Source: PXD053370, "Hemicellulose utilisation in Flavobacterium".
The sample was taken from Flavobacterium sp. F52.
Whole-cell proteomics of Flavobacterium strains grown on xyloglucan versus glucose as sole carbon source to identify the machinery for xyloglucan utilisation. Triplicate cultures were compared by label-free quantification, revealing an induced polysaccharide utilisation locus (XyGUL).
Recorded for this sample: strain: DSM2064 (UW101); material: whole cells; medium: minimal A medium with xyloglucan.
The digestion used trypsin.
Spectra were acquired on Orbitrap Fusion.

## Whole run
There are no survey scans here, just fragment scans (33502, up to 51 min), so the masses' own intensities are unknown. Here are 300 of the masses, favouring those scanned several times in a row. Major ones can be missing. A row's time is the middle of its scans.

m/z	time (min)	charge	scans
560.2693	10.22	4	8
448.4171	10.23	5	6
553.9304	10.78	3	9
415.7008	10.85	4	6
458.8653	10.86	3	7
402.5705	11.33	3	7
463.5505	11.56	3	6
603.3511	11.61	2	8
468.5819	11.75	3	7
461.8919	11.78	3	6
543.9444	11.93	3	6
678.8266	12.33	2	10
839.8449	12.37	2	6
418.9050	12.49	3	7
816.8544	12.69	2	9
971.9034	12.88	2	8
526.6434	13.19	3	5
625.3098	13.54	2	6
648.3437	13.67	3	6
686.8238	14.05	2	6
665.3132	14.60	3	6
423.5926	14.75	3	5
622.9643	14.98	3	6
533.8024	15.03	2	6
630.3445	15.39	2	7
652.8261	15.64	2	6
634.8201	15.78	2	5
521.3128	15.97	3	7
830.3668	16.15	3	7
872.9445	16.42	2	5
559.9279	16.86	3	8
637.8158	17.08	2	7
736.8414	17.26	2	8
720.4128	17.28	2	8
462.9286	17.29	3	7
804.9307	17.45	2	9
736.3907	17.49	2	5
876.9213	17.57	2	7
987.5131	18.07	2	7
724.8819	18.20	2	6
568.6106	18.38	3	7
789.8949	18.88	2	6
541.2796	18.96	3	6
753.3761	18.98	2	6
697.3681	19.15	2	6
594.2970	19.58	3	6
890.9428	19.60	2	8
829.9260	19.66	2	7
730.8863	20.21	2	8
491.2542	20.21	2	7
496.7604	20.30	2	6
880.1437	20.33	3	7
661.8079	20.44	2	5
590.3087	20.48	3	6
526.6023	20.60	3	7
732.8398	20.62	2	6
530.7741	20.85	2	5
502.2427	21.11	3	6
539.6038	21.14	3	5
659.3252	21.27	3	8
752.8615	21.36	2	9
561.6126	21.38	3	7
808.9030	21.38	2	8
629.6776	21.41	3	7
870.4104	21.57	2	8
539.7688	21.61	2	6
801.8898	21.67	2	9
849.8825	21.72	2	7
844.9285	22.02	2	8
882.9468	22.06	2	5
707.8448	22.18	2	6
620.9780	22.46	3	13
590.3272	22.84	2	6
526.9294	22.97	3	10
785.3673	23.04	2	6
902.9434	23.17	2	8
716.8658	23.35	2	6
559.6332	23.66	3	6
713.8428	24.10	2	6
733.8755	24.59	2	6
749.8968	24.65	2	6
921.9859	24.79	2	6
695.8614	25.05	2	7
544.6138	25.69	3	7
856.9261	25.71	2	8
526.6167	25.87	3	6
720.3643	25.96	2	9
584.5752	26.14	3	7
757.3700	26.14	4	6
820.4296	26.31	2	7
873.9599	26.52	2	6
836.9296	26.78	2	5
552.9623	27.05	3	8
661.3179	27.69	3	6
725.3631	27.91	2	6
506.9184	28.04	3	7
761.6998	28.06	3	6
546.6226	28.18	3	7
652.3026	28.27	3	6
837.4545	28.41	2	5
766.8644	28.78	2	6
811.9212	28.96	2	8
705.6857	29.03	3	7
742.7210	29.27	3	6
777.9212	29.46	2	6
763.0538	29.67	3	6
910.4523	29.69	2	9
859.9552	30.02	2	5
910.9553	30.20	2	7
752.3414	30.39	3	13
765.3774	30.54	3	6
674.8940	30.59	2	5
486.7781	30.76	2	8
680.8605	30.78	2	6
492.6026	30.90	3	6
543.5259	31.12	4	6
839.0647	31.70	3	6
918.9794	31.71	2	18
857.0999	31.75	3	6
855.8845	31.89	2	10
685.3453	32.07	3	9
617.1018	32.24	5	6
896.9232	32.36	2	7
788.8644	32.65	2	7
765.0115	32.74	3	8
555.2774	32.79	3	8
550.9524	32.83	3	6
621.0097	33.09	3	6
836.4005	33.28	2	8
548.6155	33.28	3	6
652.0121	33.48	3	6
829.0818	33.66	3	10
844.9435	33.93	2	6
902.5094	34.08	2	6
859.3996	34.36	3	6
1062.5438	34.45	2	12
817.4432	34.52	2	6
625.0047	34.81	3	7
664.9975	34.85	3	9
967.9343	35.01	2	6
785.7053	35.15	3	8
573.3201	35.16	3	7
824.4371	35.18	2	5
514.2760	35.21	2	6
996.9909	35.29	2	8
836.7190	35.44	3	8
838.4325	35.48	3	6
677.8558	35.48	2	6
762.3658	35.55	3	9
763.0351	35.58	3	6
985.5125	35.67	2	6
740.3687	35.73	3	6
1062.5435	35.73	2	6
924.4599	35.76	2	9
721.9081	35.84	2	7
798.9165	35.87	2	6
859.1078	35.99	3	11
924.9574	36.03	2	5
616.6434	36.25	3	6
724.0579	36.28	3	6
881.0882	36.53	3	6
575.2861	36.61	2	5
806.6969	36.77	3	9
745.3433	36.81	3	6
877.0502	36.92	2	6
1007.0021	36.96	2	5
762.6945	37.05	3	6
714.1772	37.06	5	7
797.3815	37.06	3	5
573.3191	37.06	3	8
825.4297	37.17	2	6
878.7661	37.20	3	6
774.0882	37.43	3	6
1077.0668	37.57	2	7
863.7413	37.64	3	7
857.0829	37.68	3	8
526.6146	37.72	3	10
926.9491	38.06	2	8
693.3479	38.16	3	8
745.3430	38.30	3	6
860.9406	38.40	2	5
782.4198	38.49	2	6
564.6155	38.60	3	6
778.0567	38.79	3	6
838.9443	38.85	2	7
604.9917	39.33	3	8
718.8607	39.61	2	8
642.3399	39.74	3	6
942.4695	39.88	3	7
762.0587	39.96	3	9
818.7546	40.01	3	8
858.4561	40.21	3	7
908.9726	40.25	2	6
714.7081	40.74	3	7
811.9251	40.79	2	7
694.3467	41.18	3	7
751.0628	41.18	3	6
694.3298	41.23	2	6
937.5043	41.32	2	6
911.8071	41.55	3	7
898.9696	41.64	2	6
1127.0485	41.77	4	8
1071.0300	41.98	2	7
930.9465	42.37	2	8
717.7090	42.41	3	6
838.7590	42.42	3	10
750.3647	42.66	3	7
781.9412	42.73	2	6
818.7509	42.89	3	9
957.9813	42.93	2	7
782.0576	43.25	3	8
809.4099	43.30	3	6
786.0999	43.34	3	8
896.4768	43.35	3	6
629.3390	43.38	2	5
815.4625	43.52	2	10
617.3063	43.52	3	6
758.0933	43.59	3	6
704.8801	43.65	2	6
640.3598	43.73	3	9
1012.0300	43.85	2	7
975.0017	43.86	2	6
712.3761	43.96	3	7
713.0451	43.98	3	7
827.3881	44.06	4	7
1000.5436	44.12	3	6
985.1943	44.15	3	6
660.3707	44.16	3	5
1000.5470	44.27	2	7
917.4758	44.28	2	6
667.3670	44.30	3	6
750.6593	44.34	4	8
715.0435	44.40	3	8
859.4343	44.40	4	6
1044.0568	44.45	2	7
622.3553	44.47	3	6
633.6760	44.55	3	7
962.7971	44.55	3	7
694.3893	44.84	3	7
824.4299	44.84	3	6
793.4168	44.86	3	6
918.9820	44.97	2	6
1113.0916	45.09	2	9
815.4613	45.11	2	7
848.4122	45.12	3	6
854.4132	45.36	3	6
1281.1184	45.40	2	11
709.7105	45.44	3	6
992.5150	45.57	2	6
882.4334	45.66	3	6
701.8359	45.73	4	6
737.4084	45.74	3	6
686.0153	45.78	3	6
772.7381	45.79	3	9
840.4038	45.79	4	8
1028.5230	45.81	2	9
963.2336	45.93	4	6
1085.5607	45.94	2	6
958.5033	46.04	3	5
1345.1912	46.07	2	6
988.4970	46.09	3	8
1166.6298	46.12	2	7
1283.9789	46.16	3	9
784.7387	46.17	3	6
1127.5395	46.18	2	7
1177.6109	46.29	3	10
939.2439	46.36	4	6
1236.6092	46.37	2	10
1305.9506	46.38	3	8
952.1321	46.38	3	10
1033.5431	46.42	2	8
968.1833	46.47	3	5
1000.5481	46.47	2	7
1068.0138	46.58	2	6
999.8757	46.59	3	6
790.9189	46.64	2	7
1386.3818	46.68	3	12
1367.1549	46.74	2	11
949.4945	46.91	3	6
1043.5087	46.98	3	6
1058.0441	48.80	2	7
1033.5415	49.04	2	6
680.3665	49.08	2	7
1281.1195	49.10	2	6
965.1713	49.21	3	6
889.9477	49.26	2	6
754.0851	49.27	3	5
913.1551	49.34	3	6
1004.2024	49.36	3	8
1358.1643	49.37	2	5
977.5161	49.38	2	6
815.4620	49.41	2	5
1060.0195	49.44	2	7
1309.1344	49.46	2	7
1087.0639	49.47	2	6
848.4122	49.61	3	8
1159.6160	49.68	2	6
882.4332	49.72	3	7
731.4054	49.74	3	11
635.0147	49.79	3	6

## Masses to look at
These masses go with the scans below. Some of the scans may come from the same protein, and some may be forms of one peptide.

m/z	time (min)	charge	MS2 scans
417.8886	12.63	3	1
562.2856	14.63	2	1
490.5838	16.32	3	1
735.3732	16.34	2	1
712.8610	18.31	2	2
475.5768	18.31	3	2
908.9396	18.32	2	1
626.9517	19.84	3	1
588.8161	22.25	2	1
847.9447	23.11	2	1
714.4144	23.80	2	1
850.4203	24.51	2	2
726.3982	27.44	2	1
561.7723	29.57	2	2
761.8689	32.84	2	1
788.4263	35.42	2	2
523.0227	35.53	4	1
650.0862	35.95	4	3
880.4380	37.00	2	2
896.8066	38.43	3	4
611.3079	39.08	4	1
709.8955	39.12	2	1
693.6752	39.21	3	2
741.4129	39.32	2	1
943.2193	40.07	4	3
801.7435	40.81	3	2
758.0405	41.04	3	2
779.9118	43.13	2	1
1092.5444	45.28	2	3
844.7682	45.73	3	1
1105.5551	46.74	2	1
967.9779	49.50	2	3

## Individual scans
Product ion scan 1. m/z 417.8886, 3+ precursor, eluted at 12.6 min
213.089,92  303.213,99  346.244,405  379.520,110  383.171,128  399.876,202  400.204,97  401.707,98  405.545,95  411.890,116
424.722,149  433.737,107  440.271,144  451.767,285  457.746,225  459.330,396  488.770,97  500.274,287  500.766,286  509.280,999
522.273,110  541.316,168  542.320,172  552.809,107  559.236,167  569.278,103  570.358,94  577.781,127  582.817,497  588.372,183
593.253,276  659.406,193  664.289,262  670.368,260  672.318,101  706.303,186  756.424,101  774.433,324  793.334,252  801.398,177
Ions assigned: y3 = 346.244 | precursor-H2O^3 = 411.890 | y8^2 = 451.767 | y4 = 459.330 | y9-H2O^2 = 500.274 | y9-NH3^2 = 500.766 | y9^2 = 509.280 | y5-H2O = 570.358 | y10^2 = 582.817 | y5 = 588.372 | b5 = 593.253 | y6 = 659.406 | b6 = 664.289 | y7-H2O = 756.424 | y7 = 774.433 | b7 = 793.334
Rank 1: SFDKDAEIAKK 0.99
Protein: Anhydro-N-acetylmuramic acid kinase (SAMN02927916_1794, A0ABY0LL77, Flavobacterium anhuiense)

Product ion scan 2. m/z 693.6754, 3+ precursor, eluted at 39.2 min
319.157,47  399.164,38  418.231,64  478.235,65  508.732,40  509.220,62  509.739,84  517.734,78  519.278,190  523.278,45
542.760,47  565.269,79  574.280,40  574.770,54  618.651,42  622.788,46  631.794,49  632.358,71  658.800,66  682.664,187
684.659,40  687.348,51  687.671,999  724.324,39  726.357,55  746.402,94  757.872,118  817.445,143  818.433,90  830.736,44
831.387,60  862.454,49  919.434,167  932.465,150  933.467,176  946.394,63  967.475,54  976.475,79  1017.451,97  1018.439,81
Ions assigned: no assignments
Rank 1: no peptide assigned

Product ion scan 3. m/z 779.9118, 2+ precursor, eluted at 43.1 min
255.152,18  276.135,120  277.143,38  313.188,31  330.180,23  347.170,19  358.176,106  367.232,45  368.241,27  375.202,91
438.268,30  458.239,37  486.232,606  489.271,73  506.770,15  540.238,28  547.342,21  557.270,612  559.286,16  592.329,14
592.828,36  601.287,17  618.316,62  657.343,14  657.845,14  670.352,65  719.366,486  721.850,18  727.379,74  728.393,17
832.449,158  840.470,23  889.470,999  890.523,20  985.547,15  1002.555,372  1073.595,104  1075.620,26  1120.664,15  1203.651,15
Ions assigned: FQ internal = 276.135 | QAL internal = 313.188 | a3 = 330.180 | FQA internal = 347.170 | b3 = 358.176 | VFQ internal = 375.202 | a4 = 458.239 | b4 = 486.232 | y4 = 489.271 | b5-NH3 = 540.238 | b5 = 557.270 | y11-H2O^2 = 592.329 | y5-NH3 = 601.287 | y5 = 618.316 | b6 = 670.352 | y6 = 719.366 | b7 = 727.379 | y7 = 832.449 | b8 = 840.470 | y8 = 889.470 | y9 = 1002.555 | y10 = 1073.595
Rank 1: [-17.0265]-QVFQALGITENTVR 0.99

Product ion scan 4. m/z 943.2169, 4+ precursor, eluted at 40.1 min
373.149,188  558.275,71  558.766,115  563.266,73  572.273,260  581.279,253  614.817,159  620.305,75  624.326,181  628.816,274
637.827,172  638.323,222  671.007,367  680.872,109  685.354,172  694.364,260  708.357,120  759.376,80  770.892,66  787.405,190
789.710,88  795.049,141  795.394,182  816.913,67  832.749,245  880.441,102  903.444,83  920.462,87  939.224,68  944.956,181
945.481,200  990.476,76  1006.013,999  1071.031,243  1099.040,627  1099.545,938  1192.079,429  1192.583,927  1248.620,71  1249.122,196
Ions assigned: WGE internal = 373.149 | b11-H2O^2 = 572.273 | b11^2 = 581.279 | b12-H2O^2 = 628.816 | b12^2 = 637.827 | b12^2 isotope = 638.323 | y18^3 = 671.007 | b13-H2O^2 = 685.354 | b13^2 = 694.364 | b14^2 = 787.405 | y21^3 = 795.049 | y22^3 = 832.749 | b16^2 = 880.441 | y18^2 = 1006.013 | y20^2 = 1099.040 | y20^2 isotope = 1099.545 | y21^2 = 1192.079 | y21^2 isotope = 1192.583 | y22^2 = 1248.620 | y22^2 isotope = 1249.122
Rank 1: DGKPVNYQTGTIIWGEPGTNSQHAFFQLIHQGTK 0.60
Protein: Glucose-6-phosphate isomerase (pgi, A0AAC9D3M2, Flavobacterium anhuiense), if the peptide is right

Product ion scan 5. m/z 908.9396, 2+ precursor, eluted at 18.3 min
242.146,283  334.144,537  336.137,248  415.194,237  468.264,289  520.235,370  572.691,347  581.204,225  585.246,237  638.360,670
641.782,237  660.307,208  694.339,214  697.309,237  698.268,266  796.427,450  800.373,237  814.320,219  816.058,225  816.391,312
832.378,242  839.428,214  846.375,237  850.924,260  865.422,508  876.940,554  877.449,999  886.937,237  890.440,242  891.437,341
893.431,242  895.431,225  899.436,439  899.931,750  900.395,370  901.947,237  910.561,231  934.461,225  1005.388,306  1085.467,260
Ions assigned: b3 = 334.144 | y6 = 638.360 | y8 = 796.427 | y17^2 = 865.422 | precursor-CH4SO^2 = 876.940 | precursor-CH4SO^2 isotope = 877.449 | precursor-H2O^2 = 899.931
Rank 1: SVM[+15.9949]VSSGEIN[+0.9840]GTPVHASK 0.35

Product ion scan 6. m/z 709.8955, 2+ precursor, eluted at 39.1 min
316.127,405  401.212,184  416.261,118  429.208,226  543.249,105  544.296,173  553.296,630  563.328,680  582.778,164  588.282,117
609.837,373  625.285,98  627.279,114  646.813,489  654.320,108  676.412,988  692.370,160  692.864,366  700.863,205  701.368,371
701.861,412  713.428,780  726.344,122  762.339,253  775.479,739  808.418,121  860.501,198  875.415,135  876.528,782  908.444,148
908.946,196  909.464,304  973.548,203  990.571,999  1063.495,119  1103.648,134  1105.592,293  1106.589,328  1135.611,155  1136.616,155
Ions assigned: b3 = 316.127 | a4 = 401.212 | y3 = 416.261 | b4 = 429.208 | b5 = 543.249 | y4 = 563.328 | y5 = 676.412 | b7-NH3 = 726.344 | y6 = 775.479 | y7 = 876.528 | y8-NH3 = 973.548 | y8 = 990.571 | y9 = 1103.648
Rank 1: SNNLNTVIFQIR 0.90

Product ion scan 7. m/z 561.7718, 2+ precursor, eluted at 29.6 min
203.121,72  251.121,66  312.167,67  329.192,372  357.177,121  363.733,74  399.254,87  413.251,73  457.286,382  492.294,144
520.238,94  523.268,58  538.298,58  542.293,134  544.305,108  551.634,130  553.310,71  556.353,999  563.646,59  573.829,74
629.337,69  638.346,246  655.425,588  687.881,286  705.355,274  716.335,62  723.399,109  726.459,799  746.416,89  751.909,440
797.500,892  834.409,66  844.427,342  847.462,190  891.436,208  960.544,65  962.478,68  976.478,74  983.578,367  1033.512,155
Ions assigned: a2 = 251.121 | y5-NH3^2 = 312.167 | y7 = 844.427
Rank 1: FMGFNIEHK 0.60
Protein: Gliding motility protein SprA N-terminal domain-containing protein (BB050_00957, A0AAC9CXW1, Flavobacterium anhuiense), if the peptide is right

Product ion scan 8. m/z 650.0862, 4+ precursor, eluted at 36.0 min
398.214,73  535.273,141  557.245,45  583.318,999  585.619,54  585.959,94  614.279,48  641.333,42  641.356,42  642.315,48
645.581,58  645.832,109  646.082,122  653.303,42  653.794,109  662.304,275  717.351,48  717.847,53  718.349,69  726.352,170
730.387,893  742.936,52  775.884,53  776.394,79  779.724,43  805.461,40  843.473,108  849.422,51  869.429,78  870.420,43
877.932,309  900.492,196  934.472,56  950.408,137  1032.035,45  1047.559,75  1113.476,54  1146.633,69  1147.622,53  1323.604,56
Ions assigned: y3 = 398.214 | y4 = 535.273 | y9^2 = 557.245 | b5 = 583.318 | y15^3 = 585.619 | y15^3 isotope = 585.959 | precursor-H2O^4 = 645.581 | precursor-NH3^4 = 645.832 | precursor-NH3^4 isotope = 646.082 | y11-H2O^2 = 653.303 | y11-NH3^2 = 653.794 | y11^2 = 662.304 | y12-H2O^2 = 717.351 | y12-NH3^2 = 717.847 | y12-NH3^2 isotope = 718.349 | y12^2 = 726.352 | b6 = 730.387 | b13^2 = 742.936 | y13^2 = 775.884 | b20^3 = 779.724 | b7 = 843.473 | y14^2 = 849.422 | y15-NH3^2 = 869.429 | y15^2 = 877.932 | b8 = 900.492 | y16^2 = 934.472 | y8 = 950.408 | b18^2 = 1032.035 | b9 = 1047.559 | y9 = 1113.476 | b10 = 1146.633 | y11 = 1323.604
Rank 1: RIPTDFIGFVKPLYGNEDHHNK 0.99
Protein: Glucose-6-phosphate isomerase (pgi, A0AAC9D3M2, Flavobacterium anhuiense)

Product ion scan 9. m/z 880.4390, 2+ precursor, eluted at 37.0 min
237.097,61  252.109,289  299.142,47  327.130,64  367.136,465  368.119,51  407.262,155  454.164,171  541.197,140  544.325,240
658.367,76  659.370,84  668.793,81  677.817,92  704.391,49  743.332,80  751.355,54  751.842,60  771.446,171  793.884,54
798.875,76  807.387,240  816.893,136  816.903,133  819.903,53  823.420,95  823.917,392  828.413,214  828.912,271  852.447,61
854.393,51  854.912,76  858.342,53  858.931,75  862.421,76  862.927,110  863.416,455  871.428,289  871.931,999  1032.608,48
Ions assigned: b2 = 252.109 | b3 = 367.136 | y3 = 407.262 | b4 = 454.164 | b5 = 541.197 | y4 = 544.325 | y5 = 658.367 | b12-NH3^2 = 668.793 | y6 = 771.446 | b14-NH3^2 = 798.875 | b14^2 = 807.387 | y14^2 = 823.420 | b8-H2O = 858.342 | precursor-H2O^2 = 871.428 | precursor-NH3^2 = 871.931
Rank 1: NHDSSTSFLLNHFLK 0.99
Protein: Glucose-6-phosphate isomerase (pgi, A0AAC9D3M2, Flavobacterium anhuiense)

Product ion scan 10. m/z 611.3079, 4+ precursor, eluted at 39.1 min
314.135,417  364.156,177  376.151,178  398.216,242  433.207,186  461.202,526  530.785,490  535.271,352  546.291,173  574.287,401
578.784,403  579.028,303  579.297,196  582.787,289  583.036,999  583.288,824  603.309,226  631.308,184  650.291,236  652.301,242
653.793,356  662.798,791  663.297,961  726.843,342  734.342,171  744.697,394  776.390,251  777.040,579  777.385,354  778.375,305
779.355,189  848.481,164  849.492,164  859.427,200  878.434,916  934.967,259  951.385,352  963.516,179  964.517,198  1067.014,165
Ions assigned: PTD internal = 314.135 | y3 = 398.216 | DFIG internal = 433.207 | PTDF internal = 461.202 | y4 = 535.271 | a5 = 546.291 | b5 = 574.287 | y20^4 = 583.036 | y20^4 isotope = 583.288 | PTDFIG internal = 631.308 | y5 = 650.291 | y11-H2O^2 = 653.793 | y11^2 = 662.798 | y11^2 isotope = 663.297 | y12^2 = 726.843 | y19^3 = 744.697 | y13^2 = 776.390 | y20^3 = 777.040 | y6 = 779.355 | y15^2 = 878.434 | y16^2 = 934.967 | y8 = 951.385
Rank 1: IPTDFIGFVKPLYGN[+0.9840]EDHHNK 0.95
Protein: Glucose-6-phosphate isomerase (pgi, A0AAC9D3M2, Flavobacterium anhuiense)

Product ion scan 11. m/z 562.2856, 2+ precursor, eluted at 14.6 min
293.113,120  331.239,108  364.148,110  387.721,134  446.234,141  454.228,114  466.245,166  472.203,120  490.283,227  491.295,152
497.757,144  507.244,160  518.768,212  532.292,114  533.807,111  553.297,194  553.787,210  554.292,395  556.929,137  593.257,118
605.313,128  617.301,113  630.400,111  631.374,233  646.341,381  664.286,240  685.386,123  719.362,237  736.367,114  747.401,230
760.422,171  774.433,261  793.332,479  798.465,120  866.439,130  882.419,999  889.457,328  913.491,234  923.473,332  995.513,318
Compared with scan 1, the neutral mass is about 128.09 Da lighter. The peaks in common include scan 1's b5, b6 and b7. Moved by the same mass, divided by the ion's charge: scan 1's y4 to 331.239 (y3 here), y7 to 646.341 (y6 here), y8^2 to 387.721 (y7^2 here), y10^2 to 518.768 (y9^2 here).
Ions assigned: y3 = 331.239 | y7^2 = 387.721 | y9^2 = 518.768 | b5 = 593.257 | y6 = 646.341 | b6 = 664.286 | y7 = 774.433 | b7 = 793.332 | y8 = 889.457
Rank 1: SFDKDAEIAK 0.99
Protein: Anhydro-N-acetylmuramic acid kinase (SAMN02927916_1794, A0ABY0LL77, Flavobacterium anhuiense)
Probable second peptide in the scan: KIYNDLETK, charge 2, m/z 562.30; its peaks: y4 = 490.283 | y5 = 605.313 | b6 = 747.401 | y7 = 882.419

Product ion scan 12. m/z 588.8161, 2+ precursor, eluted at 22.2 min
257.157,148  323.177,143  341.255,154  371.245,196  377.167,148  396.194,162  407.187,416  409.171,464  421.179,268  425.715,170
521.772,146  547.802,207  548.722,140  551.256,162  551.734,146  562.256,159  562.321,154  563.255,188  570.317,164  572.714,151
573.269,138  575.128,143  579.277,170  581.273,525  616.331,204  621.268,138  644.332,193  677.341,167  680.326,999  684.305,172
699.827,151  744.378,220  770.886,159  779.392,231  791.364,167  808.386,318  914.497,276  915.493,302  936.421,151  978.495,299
Ions assigned: y3 = 409.171 | y5-NH3 = 562.256 | y5 = 579.277 | y6-CH4SO = 616.331 | y6 = 680.326 | y7-NH3 = 791.364 | y7 = 808.386 | y9 = 978.495
Rank 1: VVGLQTAVDM[+15.9949]K 0.99
Protein: Aspartate-semialdehyde dehydrogenase (asd, A0AAC9D0H7, Flavobacterium anhuiense)

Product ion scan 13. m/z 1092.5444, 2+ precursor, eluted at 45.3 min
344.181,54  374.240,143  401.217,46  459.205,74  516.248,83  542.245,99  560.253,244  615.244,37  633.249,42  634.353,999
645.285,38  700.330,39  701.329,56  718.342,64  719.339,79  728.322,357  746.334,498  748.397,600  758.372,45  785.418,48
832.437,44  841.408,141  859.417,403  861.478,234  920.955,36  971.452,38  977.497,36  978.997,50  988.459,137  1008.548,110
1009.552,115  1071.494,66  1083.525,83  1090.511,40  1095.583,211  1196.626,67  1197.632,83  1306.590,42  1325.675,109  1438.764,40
Ions assigned: b3 = 344.181 | y3 = 374.240 | TWI internal = 401.217 | b4 = 459.205 | b5-H2O = 542.245 | b5 = 560.253 | y5 = 634.353 | a6 = 718.342 | b6-H2O = 728.322 | b6 = 746.334 | y6 = 748.397 | b7-H2O = 841.408 | b7 = 859.417 | y7 = 861.478 | y15^2 = 920.955 | y16^2 = 977.497 | b8 = 988.459 | y8 = 1008.548 | y8 isotope = 1009.552 | b9-H2O = 1071.494 | precursor-H2O^2 = 1083.525 | y9 = 1095.583 | y10 = 1196.626 | y10 isotope = 1197.632 | y11 = 1325.675 | y12 = 1438.764
Rank 1: TELDTWIETSFLNPYNIK 0.99

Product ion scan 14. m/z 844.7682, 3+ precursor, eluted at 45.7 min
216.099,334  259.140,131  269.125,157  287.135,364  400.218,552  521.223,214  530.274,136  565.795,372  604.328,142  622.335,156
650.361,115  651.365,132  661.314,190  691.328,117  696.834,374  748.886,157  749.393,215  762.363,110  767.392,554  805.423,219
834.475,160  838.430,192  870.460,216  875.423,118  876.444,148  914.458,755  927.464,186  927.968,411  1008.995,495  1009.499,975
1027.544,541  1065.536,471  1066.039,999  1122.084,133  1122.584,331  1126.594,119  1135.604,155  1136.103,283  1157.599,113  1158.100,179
Ions assigned: y5 = 604.328 | b12^2 = 661.314 | b13^2 = 696.834 | y6 = 767.392 | y7 = 914.458 | y8 = 1027.544 | y20-H2O^2 = 1126.594 | y20^2 = 1135.604 | y20^2 isotope = 1136.103
Rank 1: MMPYSDKGNLIAAILFYENTLK 0.90
Probable second peptide in the scan: NTAILYDELGLAEYEAIEAFKR, charge 3, m/z 843.76; its peaks: b2 = 216.099 | b3 = 287.135 | b4 = 400.218 | y5 = 650.361 | y7 = 834.475

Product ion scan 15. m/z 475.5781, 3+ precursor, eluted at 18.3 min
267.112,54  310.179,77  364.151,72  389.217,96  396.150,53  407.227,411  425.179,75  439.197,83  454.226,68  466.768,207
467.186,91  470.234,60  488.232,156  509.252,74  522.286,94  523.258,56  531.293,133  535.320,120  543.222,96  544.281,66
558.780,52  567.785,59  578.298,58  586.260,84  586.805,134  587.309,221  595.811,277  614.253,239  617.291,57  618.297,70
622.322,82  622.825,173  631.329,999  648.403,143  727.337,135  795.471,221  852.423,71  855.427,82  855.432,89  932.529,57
Ions assigned: b3 = 364.151 | y3-H2O = 389.217 | EEH internal = 396.150 | y3 = 407.227 | y7^2 = 466.768 | AEEH internal = 467.186 | y8-H2O^2 = 522.286 | y8^2 = 531.293 | y4 = 535.320 | y9-H2O^2 = 586.805 | y9^2 = 595.811 | y10-H2O^2 = 622.322 | y10^2 = 631.329 | y5 = 648.403 | y6 = 795.471 | y7 = 932.529
Rank 1: YAEEHFIKPYK 0.99
Protein: DUF1852 domain containing protein (BB050_02807, A0AAC9D0V7, Flavobacterium anhuiense)

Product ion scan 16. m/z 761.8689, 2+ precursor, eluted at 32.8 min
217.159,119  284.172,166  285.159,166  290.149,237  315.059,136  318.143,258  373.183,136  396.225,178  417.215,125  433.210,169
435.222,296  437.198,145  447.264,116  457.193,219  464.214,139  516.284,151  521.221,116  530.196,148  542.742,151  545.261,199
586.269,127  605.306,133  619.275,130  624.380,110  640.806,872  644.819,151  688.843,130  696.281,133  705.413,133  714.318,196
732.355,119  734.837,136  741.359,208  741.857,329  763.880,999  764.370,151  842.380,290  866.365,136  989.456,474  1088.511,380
Ions assigned: y2 = 284.172 | b3-H2O = 318.143 | b4-H2O = 417.215 | b4 = 435.222 | b5-H2O = 516.284 | y10^2 = 644.819 | y5 = 714.318 | y6 = 842.380 | y7 = 989.456 | y8 = 1088.511
Rank 1: FSTVVFQEDWHK 0.99
Protein: Single-stranded-DNA-specific exonuclease RecJ (recJ, A0AAC9CZI0, Flavobacterium anhuiense)

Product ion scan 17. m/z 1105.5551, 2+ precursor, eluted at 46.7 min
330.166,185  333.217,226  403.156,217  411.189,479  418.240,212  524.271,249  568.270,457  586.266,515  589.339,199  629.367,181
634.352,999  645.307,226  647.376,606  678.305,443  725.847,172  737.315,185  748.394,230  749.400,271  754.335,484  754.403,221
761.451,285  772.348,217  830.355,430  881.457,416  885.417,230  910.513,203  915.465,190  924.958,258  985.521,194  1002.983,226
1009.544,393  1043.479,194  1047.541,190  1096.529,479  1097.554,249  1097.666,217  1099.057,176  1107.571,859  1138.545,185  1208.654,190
Ions assigned: LDT internal = 330.166 | b5-H2O = 568.270 | b5 = 586.266 | y5 = 634.352 | y6 = 748.394 | b6-H2O = 754.335 | b6 = 772.348 | precursor-H2O^2 = 1096.529
Rank 1: [+26.0157]-TELDTWIETSFLNPYNIK 0.40

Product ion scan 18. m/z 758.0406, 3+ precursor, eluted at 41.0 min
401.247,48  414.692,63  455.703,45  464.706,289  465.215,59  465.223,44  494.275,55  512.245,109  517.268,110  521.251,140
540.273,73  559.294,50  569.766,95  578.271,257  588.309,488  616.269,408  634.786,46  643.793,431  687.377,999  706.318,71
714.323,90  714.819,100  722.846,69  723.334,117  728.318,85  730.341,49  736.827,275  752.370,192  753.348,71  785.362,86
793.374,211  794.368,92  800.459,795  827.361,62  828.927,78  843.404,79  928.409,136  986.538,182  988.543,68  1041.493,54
Ions assigned: b8-H2O^2 = 455.703 | b8^2 = 464.706 | b9-H2O^2 = 512.245 | y4 = 517.268 | b9^2 = 521.251 | PNTLN internal = 540.273 | y9^2 = 559.294 | b10^2 = 578.271 | y5 = 588.309 | b5 = 616.269 | b11-H2O^2 = 634.786 | b11^2 = 643.793 | y6 = 687.377 | b12-NH3^2 = 728.318 | b12^2 = 736.827 | precursor-NH3^3 = 752.370 | b13^2 = 793.374 | y7 = 800.459 | b7 = 827.361 | y14^2 = 828.927 | b8 = 928.409 | y8 = 986.538 | b9 = 1041.493
Rank 1: RDESQPNTLNMWIVADNLR 0.99
Protein: Aspartate-semialdehyde dehydrogenase (asd, A0AAC9D0H7, Flavobacterium anhuiense)

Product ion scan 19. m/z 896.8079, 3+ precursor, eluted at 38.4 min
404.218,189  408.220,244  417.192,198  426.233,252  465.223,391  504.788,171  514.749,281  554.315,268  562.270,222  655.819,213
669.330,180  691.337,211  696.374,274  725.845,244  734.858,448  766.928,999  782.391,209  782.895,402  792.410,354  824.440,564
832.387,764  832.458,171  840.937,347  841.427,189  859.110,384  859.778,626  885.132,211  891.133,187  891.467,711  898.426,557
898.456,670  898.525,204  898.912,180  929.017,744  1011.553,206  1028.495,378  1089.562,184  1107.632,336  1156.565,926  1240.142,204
Ions assigned: no assignments
Rank 1: no reliable match

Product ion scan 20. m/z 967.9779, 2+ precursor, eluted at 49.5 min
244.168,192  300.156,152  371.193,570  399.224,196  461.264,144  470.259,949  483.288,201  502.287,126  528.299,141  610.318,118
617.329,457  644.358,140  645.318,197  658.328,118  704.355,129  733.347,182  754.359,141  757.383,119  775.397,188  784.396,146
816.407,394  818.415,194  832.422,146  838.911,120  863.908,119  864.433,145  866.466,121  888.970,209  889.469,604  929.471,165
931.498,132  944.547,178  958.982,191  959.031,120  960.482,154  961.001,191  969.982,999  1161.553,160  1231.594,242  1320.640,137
Ions assigned: y2 = 244.168 | b3 = 300.156 | b4 = 371.193 | DIAV internal = 399.224 | b5 = 470.259 | b6 = 617.329 | b7 = 704.355 | y14^2 = 733.347 | b8-H2O = 757.383 | b8 = 775.397 | y16^2 = 818.415 | b9 = 832.422 | y8 = 931.498 | precursor-H2O^2 = 958.982 | y12 = 1231.594
Rank 1: ADIAVFSAGGDTSLEWAPK 0.99
Protein: Aspartate-semialdehyde dehydrogenase (asd, A0AAC9D0H7, Flavobacterium anhuiense)

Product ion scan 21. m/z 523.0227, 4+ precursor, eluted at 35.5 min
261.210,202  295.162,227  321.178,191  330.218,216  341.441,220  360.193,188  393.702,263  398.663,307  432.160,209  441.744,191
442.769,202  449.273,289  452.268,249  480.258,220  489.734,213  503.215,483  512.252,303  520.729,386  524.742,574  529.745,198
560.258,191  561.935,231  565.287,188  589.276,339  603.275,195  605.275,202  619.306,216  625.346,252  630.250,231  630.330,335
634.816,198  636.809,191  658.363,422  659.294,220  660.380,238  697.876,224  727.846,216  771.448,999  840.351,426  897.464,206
Ions assigned: y5-NH3^2 = 321.178 | y7^2 = 442.769 | VKN[+0.9840]H internal = 480.258 | b10-H2O^2 = 520.729 | b10^2 = 529.745 | b11^2 = 603.275 | y16^3 = 630.330 | y5 = 658.363 | y6 = 771.448
Rank 1: TVKN[+0.9840]HDSSTSFLLNHFLK 0.65
Protein: Glucose-6-phosphate isomerase (pgi, A0AAC9D3M2, Flavobacterium anhuiense), if the peptide is right

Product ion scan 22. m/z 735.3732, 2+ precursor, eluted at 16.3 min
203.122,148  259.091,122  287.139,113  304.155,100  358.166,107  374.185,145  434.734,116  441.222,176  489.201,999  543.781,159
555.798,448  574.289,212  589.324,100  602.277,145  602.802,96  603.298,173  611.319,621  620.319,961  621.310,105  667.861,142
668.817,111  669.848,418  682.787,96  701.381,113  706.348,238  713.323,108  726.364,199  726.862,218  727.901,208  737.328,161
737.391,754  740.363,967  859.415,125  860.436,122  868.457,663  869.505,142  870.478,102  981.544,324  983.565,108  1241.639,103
Ions assigned: a2 = 203.122 | EE internal = 259.091 | y2-NH3 = 287.139 | y2 = 304.155 | y7^2 = 434.734 | y3 = 441.222 | b4 = 489.201 | y9^2 = 555.798 | a5 = 574.289 | b5 = 602.277 | y5 = 611.319 | y10^2 = 620.319 | y11^2 = 669.848 | precursor-H2O^2 = 726.364 | precursor-NH3^2 = 726.862 | y6 = 740.363 | b7 = 859.415 | y7 = 868.457 | y8 = 981.544
Rank 1: MVEEIKEGIHER 0.99
Protein: Protease I (SAMN02927916_0006, A0ABY0M4M3, Flavobacterium anhuiense)

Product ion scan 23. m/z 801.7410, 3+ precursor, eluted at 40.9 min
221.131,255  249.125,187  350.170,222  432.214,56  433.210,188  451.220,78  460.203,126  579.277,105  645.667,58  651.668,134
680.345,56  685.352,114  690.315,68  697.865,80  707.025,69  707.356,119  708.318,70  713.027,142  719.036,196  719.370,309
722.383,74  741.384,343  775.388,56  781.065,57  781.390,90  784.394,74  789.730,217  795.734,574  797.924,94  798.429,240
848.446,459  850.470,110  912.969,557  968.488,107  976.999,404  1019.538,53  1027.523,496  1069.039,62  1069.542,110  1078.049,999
Ions assigned: a2 = 221.131 | b2 = 249.125 | b3 = 350.170 | b4-H2O = 433.210 | b4 = 451.220 | TTQE internal = 460.203 | b5 = 579.277 | y17^3 = 685.352 | b6-H2O = 690.315 | y11^2 = 697.865 | b6 = 708.318 | y18^3 = 719.036 | y18^3 isotope = 719.370 | y5 = 722.383 | y12^2 = 741.384 | precursor-H2O^3 = 795.734 | y13^2 = 797.924 | y14^2 = 848.446 | y6 = 850.470 | y15^2 = 912.969 | y16-NH3^2 = 968.488 | y16^2 = 976.999 | y17^2 = 1027.523 | y18-H2O^2 = 1069.039 | y18-NH3^2 = 1069.542 | y18^2 = 1078.049
Rank 1: TFTTQETLSNSETIKEWFLK 0.99
Protein: Glucose-6-phosphate isomerase (pgi, A0AAC9D3M2, Flavobacterium anhuiense)

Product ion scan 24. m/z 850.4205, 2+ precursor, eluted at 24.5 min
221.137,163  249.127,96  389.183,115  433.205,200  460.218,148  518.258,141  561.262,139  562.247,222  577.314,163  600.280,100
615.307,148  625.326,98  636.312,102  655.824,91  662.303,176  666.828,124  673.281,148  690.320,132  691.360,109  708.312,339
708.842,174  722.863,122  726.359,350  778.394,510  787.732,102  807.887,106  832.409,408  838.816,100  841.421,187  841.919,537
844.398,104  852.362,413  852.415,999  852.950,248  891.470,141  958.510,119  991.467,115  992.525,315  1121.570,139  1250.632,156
Compared with scan 23, the neutral mass is about 703.37 Da lighter. The peaks in common include scan 23's b2 and b6. Moved by the same mass, divided by the ion's charge: scan 23's y16^2 to 625.326 (y11^2 here), y18^2 to 726.359 (y13^2 here).
Ions assigned: b2 = 249.127 | b4-H2O = 433.205 | b5-H2O = 561.262 | b5-NH3 = 562.247 | y5 = 577.314 | y11^2 = 625.326 | y12-H2O^2 = 666.828 | b6-H2O = 690.320 | y6 = 691.360 | b6 = 708.312 | y13^2 = 726.359 | y7 = 778.394 | precursor-H2O^2 = 841.421 | precursor-NH3^2 = 841.919 | y8 = 891.470 | b9-H2O = 991.467 | y9 = 992.525 | y10 = 1121.570
Rank 1: TFTTQETLSNSETIK 0.99
Protein: Glucose-6-phosphate isomerase (pgi, A0AAC9D3M2, Flavobacterium anhuiense)

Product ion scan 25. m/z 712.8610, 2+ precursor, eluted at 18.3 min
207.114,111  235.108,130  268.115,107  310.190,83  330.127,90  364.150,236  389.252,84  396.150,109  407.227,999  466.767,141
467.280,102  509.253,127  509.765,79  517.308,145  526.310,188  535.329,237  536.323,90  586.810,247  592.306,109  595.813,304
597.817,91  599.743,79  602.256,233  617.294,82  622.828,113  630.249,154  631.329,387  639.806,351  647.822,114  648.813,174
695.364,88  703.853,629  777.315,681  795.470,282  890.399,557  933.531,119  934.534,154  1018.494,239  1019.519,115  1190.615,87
The same neutral mass as scan 15, in a different charge state and at about the same time. The peaks in common include scan 15's b3, y3, y4, y6, y7^2, y9^2 and y10^2.
Ions assigned: a2 = 207.114 | b2 = 235.108 | AEE internal = 330.127 | b3 = 364.150 | FIK internal = 389.252 | EEH internal = 396.150 | y3 = 407.227 | y7^2 = 466.767 | y4-H2O = 517.308 | HFIK internal = 526.310 | y4 = 535.329 | y9-H2O^2 = 586.810 | y9^2 = 595.813 | a5 = 602.256 | b5 = 630.249 | y10^2 = 631.329 | b10^2 = 639.806 | precursor-H2O^2 = 703.853 | b6 = 777.315 | y6 = 795.470 | b7 = 890.399 | b8 = 1018.494 | y9 = 1190.615
Rank 1: YAEEHFIKPYK 0.99
Protein: DUF1852 domain containing protein (BB050_02807, A0AAC9D0V7, Flavobacterium anhuiense)

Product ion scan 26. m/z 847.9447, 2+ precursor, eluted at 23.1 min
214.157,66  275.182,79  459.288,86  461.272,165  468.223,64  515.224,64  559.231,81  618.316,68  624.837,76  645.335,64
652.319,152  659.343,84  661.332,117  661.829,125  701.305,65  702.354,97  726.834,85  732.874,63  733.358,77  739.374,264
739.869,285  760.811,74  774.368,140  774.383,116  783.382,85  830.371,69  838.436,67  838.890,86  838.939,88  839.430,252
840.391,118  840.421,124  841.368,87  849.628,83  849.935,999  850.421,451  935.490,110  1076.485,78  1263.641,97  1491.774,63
Ions assigned: y5 = 461.272 | b11-H2O^2 = 652.319 | b5 = 659.343 | b11^2 = 661.332 | b11^2 isotope = 661.829 | b12-NH3^2 = 702.354 | precursor-H2O^2 = 838.939 | precursor-NH3^2 = 839.430 | b7 = 935.490 | b13 = 1491.774
Rank 1: IYRPEIYNANSVAGK 0.90
Protein: DUF1852 domain containing protein (BB050_02807, A0AAC9D0V7, Flavobacterium anhuiense)

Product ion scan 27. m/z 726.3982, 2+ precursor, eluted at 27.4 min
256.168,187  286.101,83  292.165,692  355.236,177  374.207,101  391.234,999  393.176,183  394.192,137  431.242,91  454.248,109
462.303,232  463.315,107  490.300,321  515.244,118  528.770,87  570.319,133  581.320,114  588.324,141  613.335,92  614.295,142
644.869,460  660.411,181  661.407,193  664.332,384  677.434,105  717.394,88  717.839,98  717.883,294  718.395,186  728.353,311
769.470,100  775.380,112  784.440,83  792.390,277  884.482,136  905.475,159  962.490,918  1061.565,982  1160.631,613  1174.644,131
Ions assigned: b2 = 292.165 | b3-NH3 = 374.207 | b3 = 391.234 | y3 = 393.176 | a4 = 462.303 | b4 = 490.300 | y12^2 = 644.869 | b6 = 660.411 | y6 = 664.332 | precursor-H2O^2 = 717.394 | precursor-NH3^2 = 717.883 | y7 = 792.390 | y8 = 905.475 | y9 = 962.490 | y10 = 1061.565 | y11 = 1160.631 | b11 = 1174.644
Rank 1: YKVVGLQTAVDMK 0.99
Protein: Aspartate-semialdehyde dehydrogenase (asd, A0AAC9D0H7, Flavobacterium anhuiense)

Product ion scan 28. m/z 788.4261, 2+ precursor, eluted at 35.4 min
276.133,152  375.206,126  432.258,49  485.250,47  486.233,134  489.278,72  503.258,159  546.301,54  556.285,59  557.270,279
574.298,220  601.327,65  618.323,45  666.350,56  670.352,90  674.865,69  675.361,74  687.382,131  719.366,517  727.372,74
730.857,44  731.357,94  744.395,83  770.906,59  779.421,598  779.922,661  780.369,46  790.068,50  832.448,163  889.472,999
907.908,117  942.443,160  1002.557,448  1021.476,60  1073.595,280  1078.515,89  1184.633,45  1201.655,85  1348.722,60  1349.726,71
Against scan 3, this peptide measures about 17.03 Da heavier. Recurring here: that scan's y4, y5, y6, y7, y8, y9 and y10. Moved by the same mass: that scan's b3 to 375.206, b4 to 503.258, b5 to 574.298, b6 to 687.382, b7 to 744.395.
Ions assigned: FQ internal = 276.133 | b3 = 375.206 | b4-H2O = 485.250 | b4-NH3 = 486.233 | y4 = 489.278 | b4 = 503.258 | a5 = 546.301 | b5-H2O = 556.285 | b5-NH3 = 557.270 | b5 = 574.298 | y11^2 = 601.327 | y5 = 618.323 | y12-NH3^2 = 666.350 | b6-NH3 = 670.352 | y12^2 = 674.865 | y12^2 isotope = 675.361 | b6 = 687.382 | y6 = 719.366 | b7-NH3 = 727.372 | b7 = 744.395 | precursor-H2O^2 = 779.421 | precursor-NH3^2 = 779.922 | y7 = 832.448 | y8 = 889.472 | y9 = 1002.557 | y10 = 1073.595 | y11-NH3 = 1184.633 | y11 = 1201.655 | y12 = 1348.722 | y12 isotope = 1349.726
Rank 1: QVFQALGITENTVR 0.99

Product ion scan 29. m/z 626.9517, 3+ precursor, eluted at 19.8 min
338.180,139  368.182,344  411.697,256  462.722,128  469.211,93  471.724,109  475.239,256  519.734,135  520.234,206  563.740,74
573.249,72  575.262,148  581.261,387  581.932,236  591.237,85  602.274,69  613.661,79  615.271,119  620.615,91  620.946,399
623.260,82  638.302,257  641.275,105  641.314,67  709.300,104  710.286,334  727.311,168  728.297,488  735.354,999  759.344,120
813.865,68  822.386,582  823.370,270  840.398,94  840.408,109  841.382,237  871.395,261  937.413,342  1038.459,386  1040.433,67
Ions assigned: y2 = 338.180 | y5^2 = 368.182 | y6^2 = 411.697 | y7^2 = 469.211 | y3 = 475.239 | y8^2 = 519.734 | y8^2 isotope = 520.234 | b10-NH3^2 = 563.740 | precursor-H2O^3 = 620.615 | precursor-NH3^3 = 620.946 | b5-NH3 = 623.260 | y4 = 638.302 | b6-H2O = 709.300 | b6-NH3 = 710.286 | b6 = 727.311 | y5 = 735.354 | y13-NH3^2 = 813.865 | y6 = 822.386 | b7-NH3 = 823.370 | b7 = 840.398 | y7 = 937.413 | y8 = 1038.459
Rank 1: HPQYNSITDSPYHYR selected as M+1 0.90

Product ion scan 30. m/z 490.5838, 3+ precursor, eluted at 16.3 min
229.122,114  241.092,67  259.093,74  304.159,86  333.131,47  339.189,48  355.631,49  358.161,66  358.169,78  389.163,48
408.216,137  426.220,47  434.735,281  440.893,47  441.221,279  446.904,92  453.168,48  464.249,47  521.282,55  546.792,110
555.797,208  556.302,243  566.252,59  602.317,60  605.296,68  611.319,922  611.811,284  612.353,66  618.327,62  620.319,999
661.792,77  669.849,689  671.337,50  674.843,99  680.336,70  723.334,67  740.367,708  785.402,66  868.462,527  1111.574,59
Same neutral mass as scan 22, at another charge and at about the same time. Shared peaks include scan 22's y3, y5, y6, y7, y7^2, y9^2, y10^2 and y11^2.
Ions assigned: EE internal = 259.093 | y2 = 304.159 | VEE internal = 358.161 | y7-NH3^2 = 426.220 | y7^2 = 434.735 | y3 = 441.221 | y11^3 = 446.904 | y9-H2O^2 = 546.792 | y9^2 = 555.797 | y9^2 isotope = 556.302 | y5 = 611.319 | y10-NH3^2 = 611.811 | y10^2 = 620.319 | y11^2 = 669.849 | y6-NH3 = 723.334 | y6 = 740.367 | y7 = 868.462
Rank 1: MVEEIKEGIHER 0.99
Protein: Protease I (SAMN02927916_0006, A0ABY0M4M3, Flavobacterium anhuiense)

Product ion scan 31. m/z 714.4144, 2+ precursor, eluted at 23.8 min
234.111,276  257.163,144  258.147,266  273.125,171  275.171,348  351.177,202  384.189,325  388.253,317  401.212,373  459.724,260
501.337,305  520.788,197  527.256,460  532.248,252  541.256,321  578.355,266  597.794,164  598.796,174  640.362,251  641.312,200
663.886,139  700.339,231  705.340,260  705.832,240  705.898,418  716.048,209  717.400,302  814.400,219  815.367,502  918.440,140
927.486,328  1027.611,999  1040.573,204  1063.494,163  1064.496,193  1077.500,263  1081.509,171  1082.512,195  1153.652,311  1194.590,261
Ions assigned: y2-NH3 = 258.147 | y2 = 275.171 | b4-NH3 = 384.189 | y3 = 388.253 | b4 = 401.212 | y4 = 501.337 | b10^2 = 520.788 | y10^2 = 578.355 | PTNTIL internal = 640.362 | y12^2 = 663.886 | precursor-NH3^2 = 705.898 | b8 = 814.400 | b9 = 927.486 | y9 = 1027.611 | b10 = 1040.573 | b11 = 1153.652
Rank 1: TGNKPTNTILIQK 0.99
Protein: Glucose-6-phosphate isomerase (pgi, A0AAC9D3M2, Flavobacterium anhuiense)

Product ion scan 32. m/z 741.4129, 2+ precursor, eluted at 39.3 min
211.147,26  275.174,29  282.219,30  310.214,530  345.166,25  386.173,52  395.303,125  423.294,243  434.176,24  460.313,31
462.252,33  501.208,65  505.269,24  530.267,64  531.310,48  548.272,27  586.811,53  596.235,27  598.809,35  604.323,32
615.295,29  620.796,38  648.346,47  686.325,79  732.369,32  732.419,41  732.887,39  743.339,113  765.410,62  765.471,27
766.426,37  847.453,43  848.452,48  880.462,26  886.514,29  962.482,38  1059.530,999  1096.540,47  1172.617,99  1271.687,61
Ions assigned: b2 = 211.147 | a3 = 282.219 | b3 = 310.214 | a4 = 395.303 | b4 = 423.294 | y9^2 = 530.267 | y10^2 = 586.811 | y6 = 732.419 | y7 = 847.453 | y8 = 962.482 | y9 = 1059.530 | y10 = 1172.617 | y11 = 1271.687
Rank 1: PLVIPDDTEITLR 0.99
Protein: NAD kinase (ppnK, A0A1G5KQ55, Flavobacterium anhuiense)

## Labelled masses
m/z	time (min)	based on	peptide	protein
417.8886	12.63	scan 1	SFDKDAEIAKK	Anhydro-N-acetylmuramic acid kinase (A0ABY0LL77)
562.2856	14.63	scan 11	SFDKDAEIAK	Anhydro-N-acetylmuramic acid kinase (A0ABY0LL77)
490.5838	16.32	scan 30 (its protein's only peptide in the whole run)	MVEEIKEGIHER	Protease I (A0ABY0M4M3) (rests on one peptide)
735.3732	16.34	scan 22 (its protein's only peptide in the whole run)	MVEEIKEGIHER	Protease I (A0ABY0M4M3) (rests on one peptide)
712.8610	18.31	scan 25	YAEEHFIKPYK	DUF1852 domain containing protein (A0AAC9D0V7)
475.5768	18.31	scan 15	YAEEHFIKPYK	DUF1852 domain containing protein (A0AAC9D0V7)
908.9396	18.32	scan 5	SVM[+15.9949]VSSGEIN[+0.9840]GTPVHASK (only a guess)	-
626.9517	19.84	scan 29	HPQYNSITDSPYHYR selected as M+1	-
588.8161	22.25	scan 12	VVGLQTAVDM[+15.9949]K	asd
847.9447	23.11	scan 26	IYRPEIYNANSVAGK	DUF1852 domain containing protein (A0AAC9D0V7)
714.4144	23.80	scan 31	TGNKPTNTILIQK	pgi
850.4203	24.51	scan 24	TFTTQETLSNSETIK	pgi
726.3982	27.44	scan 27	YKVVGLQTAVDMK	asd
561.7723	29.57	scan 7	FMGFNIEHK (uncertain)	Gliding motility protein SprA N-terminal domain-containing protein (A0AAC9CXW1), if the peptide is right
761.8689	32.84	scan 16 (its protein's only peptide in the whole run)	FSTVVFQEDWHK	recJ (rests on one peptide)
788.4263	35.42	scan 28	QVFQALGITENTVR	-
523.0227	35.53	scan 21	TVKN[+0.9840]HDSSTSFLLNHFLK (uncertain)	pgi, if the peptide is right
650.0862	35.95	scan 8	RIPTDFIGFVKPLYGNEDHHNK	pgi
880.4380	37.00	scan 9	NHDSSTSFLLNHFLK	pgi
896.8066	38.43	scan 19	unassigned	-
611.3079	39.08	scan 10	IPTDFIGFVKPLYGN[+0.9840]EDHHNK	pgi
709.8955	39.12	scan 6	SNNLNTVIFQIR	-
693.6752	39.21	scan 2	unassigned	-
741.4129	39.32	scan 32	PLVIPDDTEITLR	ppnK
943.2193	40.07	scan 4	DGKPVNYQTGTIIWGEPGTNSQHAFFQLIHQGTK (uncertain)	pgi, if the peptide is right
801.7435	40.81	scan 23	TFTTQETLSNSETIKEWFLK	pgi
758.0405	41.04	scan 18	RDESQPNTLNMWIVADNLR	asd
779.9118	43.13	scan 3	[-17.0265]-QVFQALGITENTVR	-
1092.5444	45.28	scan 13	TELDTWIETSFLNPYNIK	-
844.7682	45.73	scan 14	MMPYSDKGNLIAAILFYENTLK	-
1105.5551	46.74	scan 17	[+26.0157]-TELDTWIETSFLNPYNIK (only a guess)	-
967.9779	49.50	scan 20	ADIAVFSAGGDTSLEWAPK	asd

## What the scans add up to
- Scans 1 and 11: 2 peptides of Anhydro-N-acetylmuramic acid kinase (SAMN02927916_1794, A0ABY0LL77, Flavobacterium anhuiense). These scans cover residues 233-243 of its 402 residues.
- Scans 8, 9, 10, 23, 24 and 31: 6 peptides of Glucose-6-phosphate isomerase (pgi, A0AAC9D3M2, Flavobacterium anhuiense). These scans cover residues 210-229, 398-419, 464-476 and 531-545 of its 547 residues. Scans 4 and 21 may belong here too.
- Scans 12, 18, 20 and 27: 4 peptides of Aspartate-semialdehyde dehydrogenase (asd, A0AAC9D0H7, Flavobacterium anhuiense). These scans cover residues 50-81 and 291-309 of its 329 residues.
- Scans 15, 25 and 26: 2 peptides of DUF1852 domain containing protein (BB050_02807, A0AAC9D0V7, Flavobacterium anhuiense). These scans cover residues 281-295 and 328-338 of its 350 residues.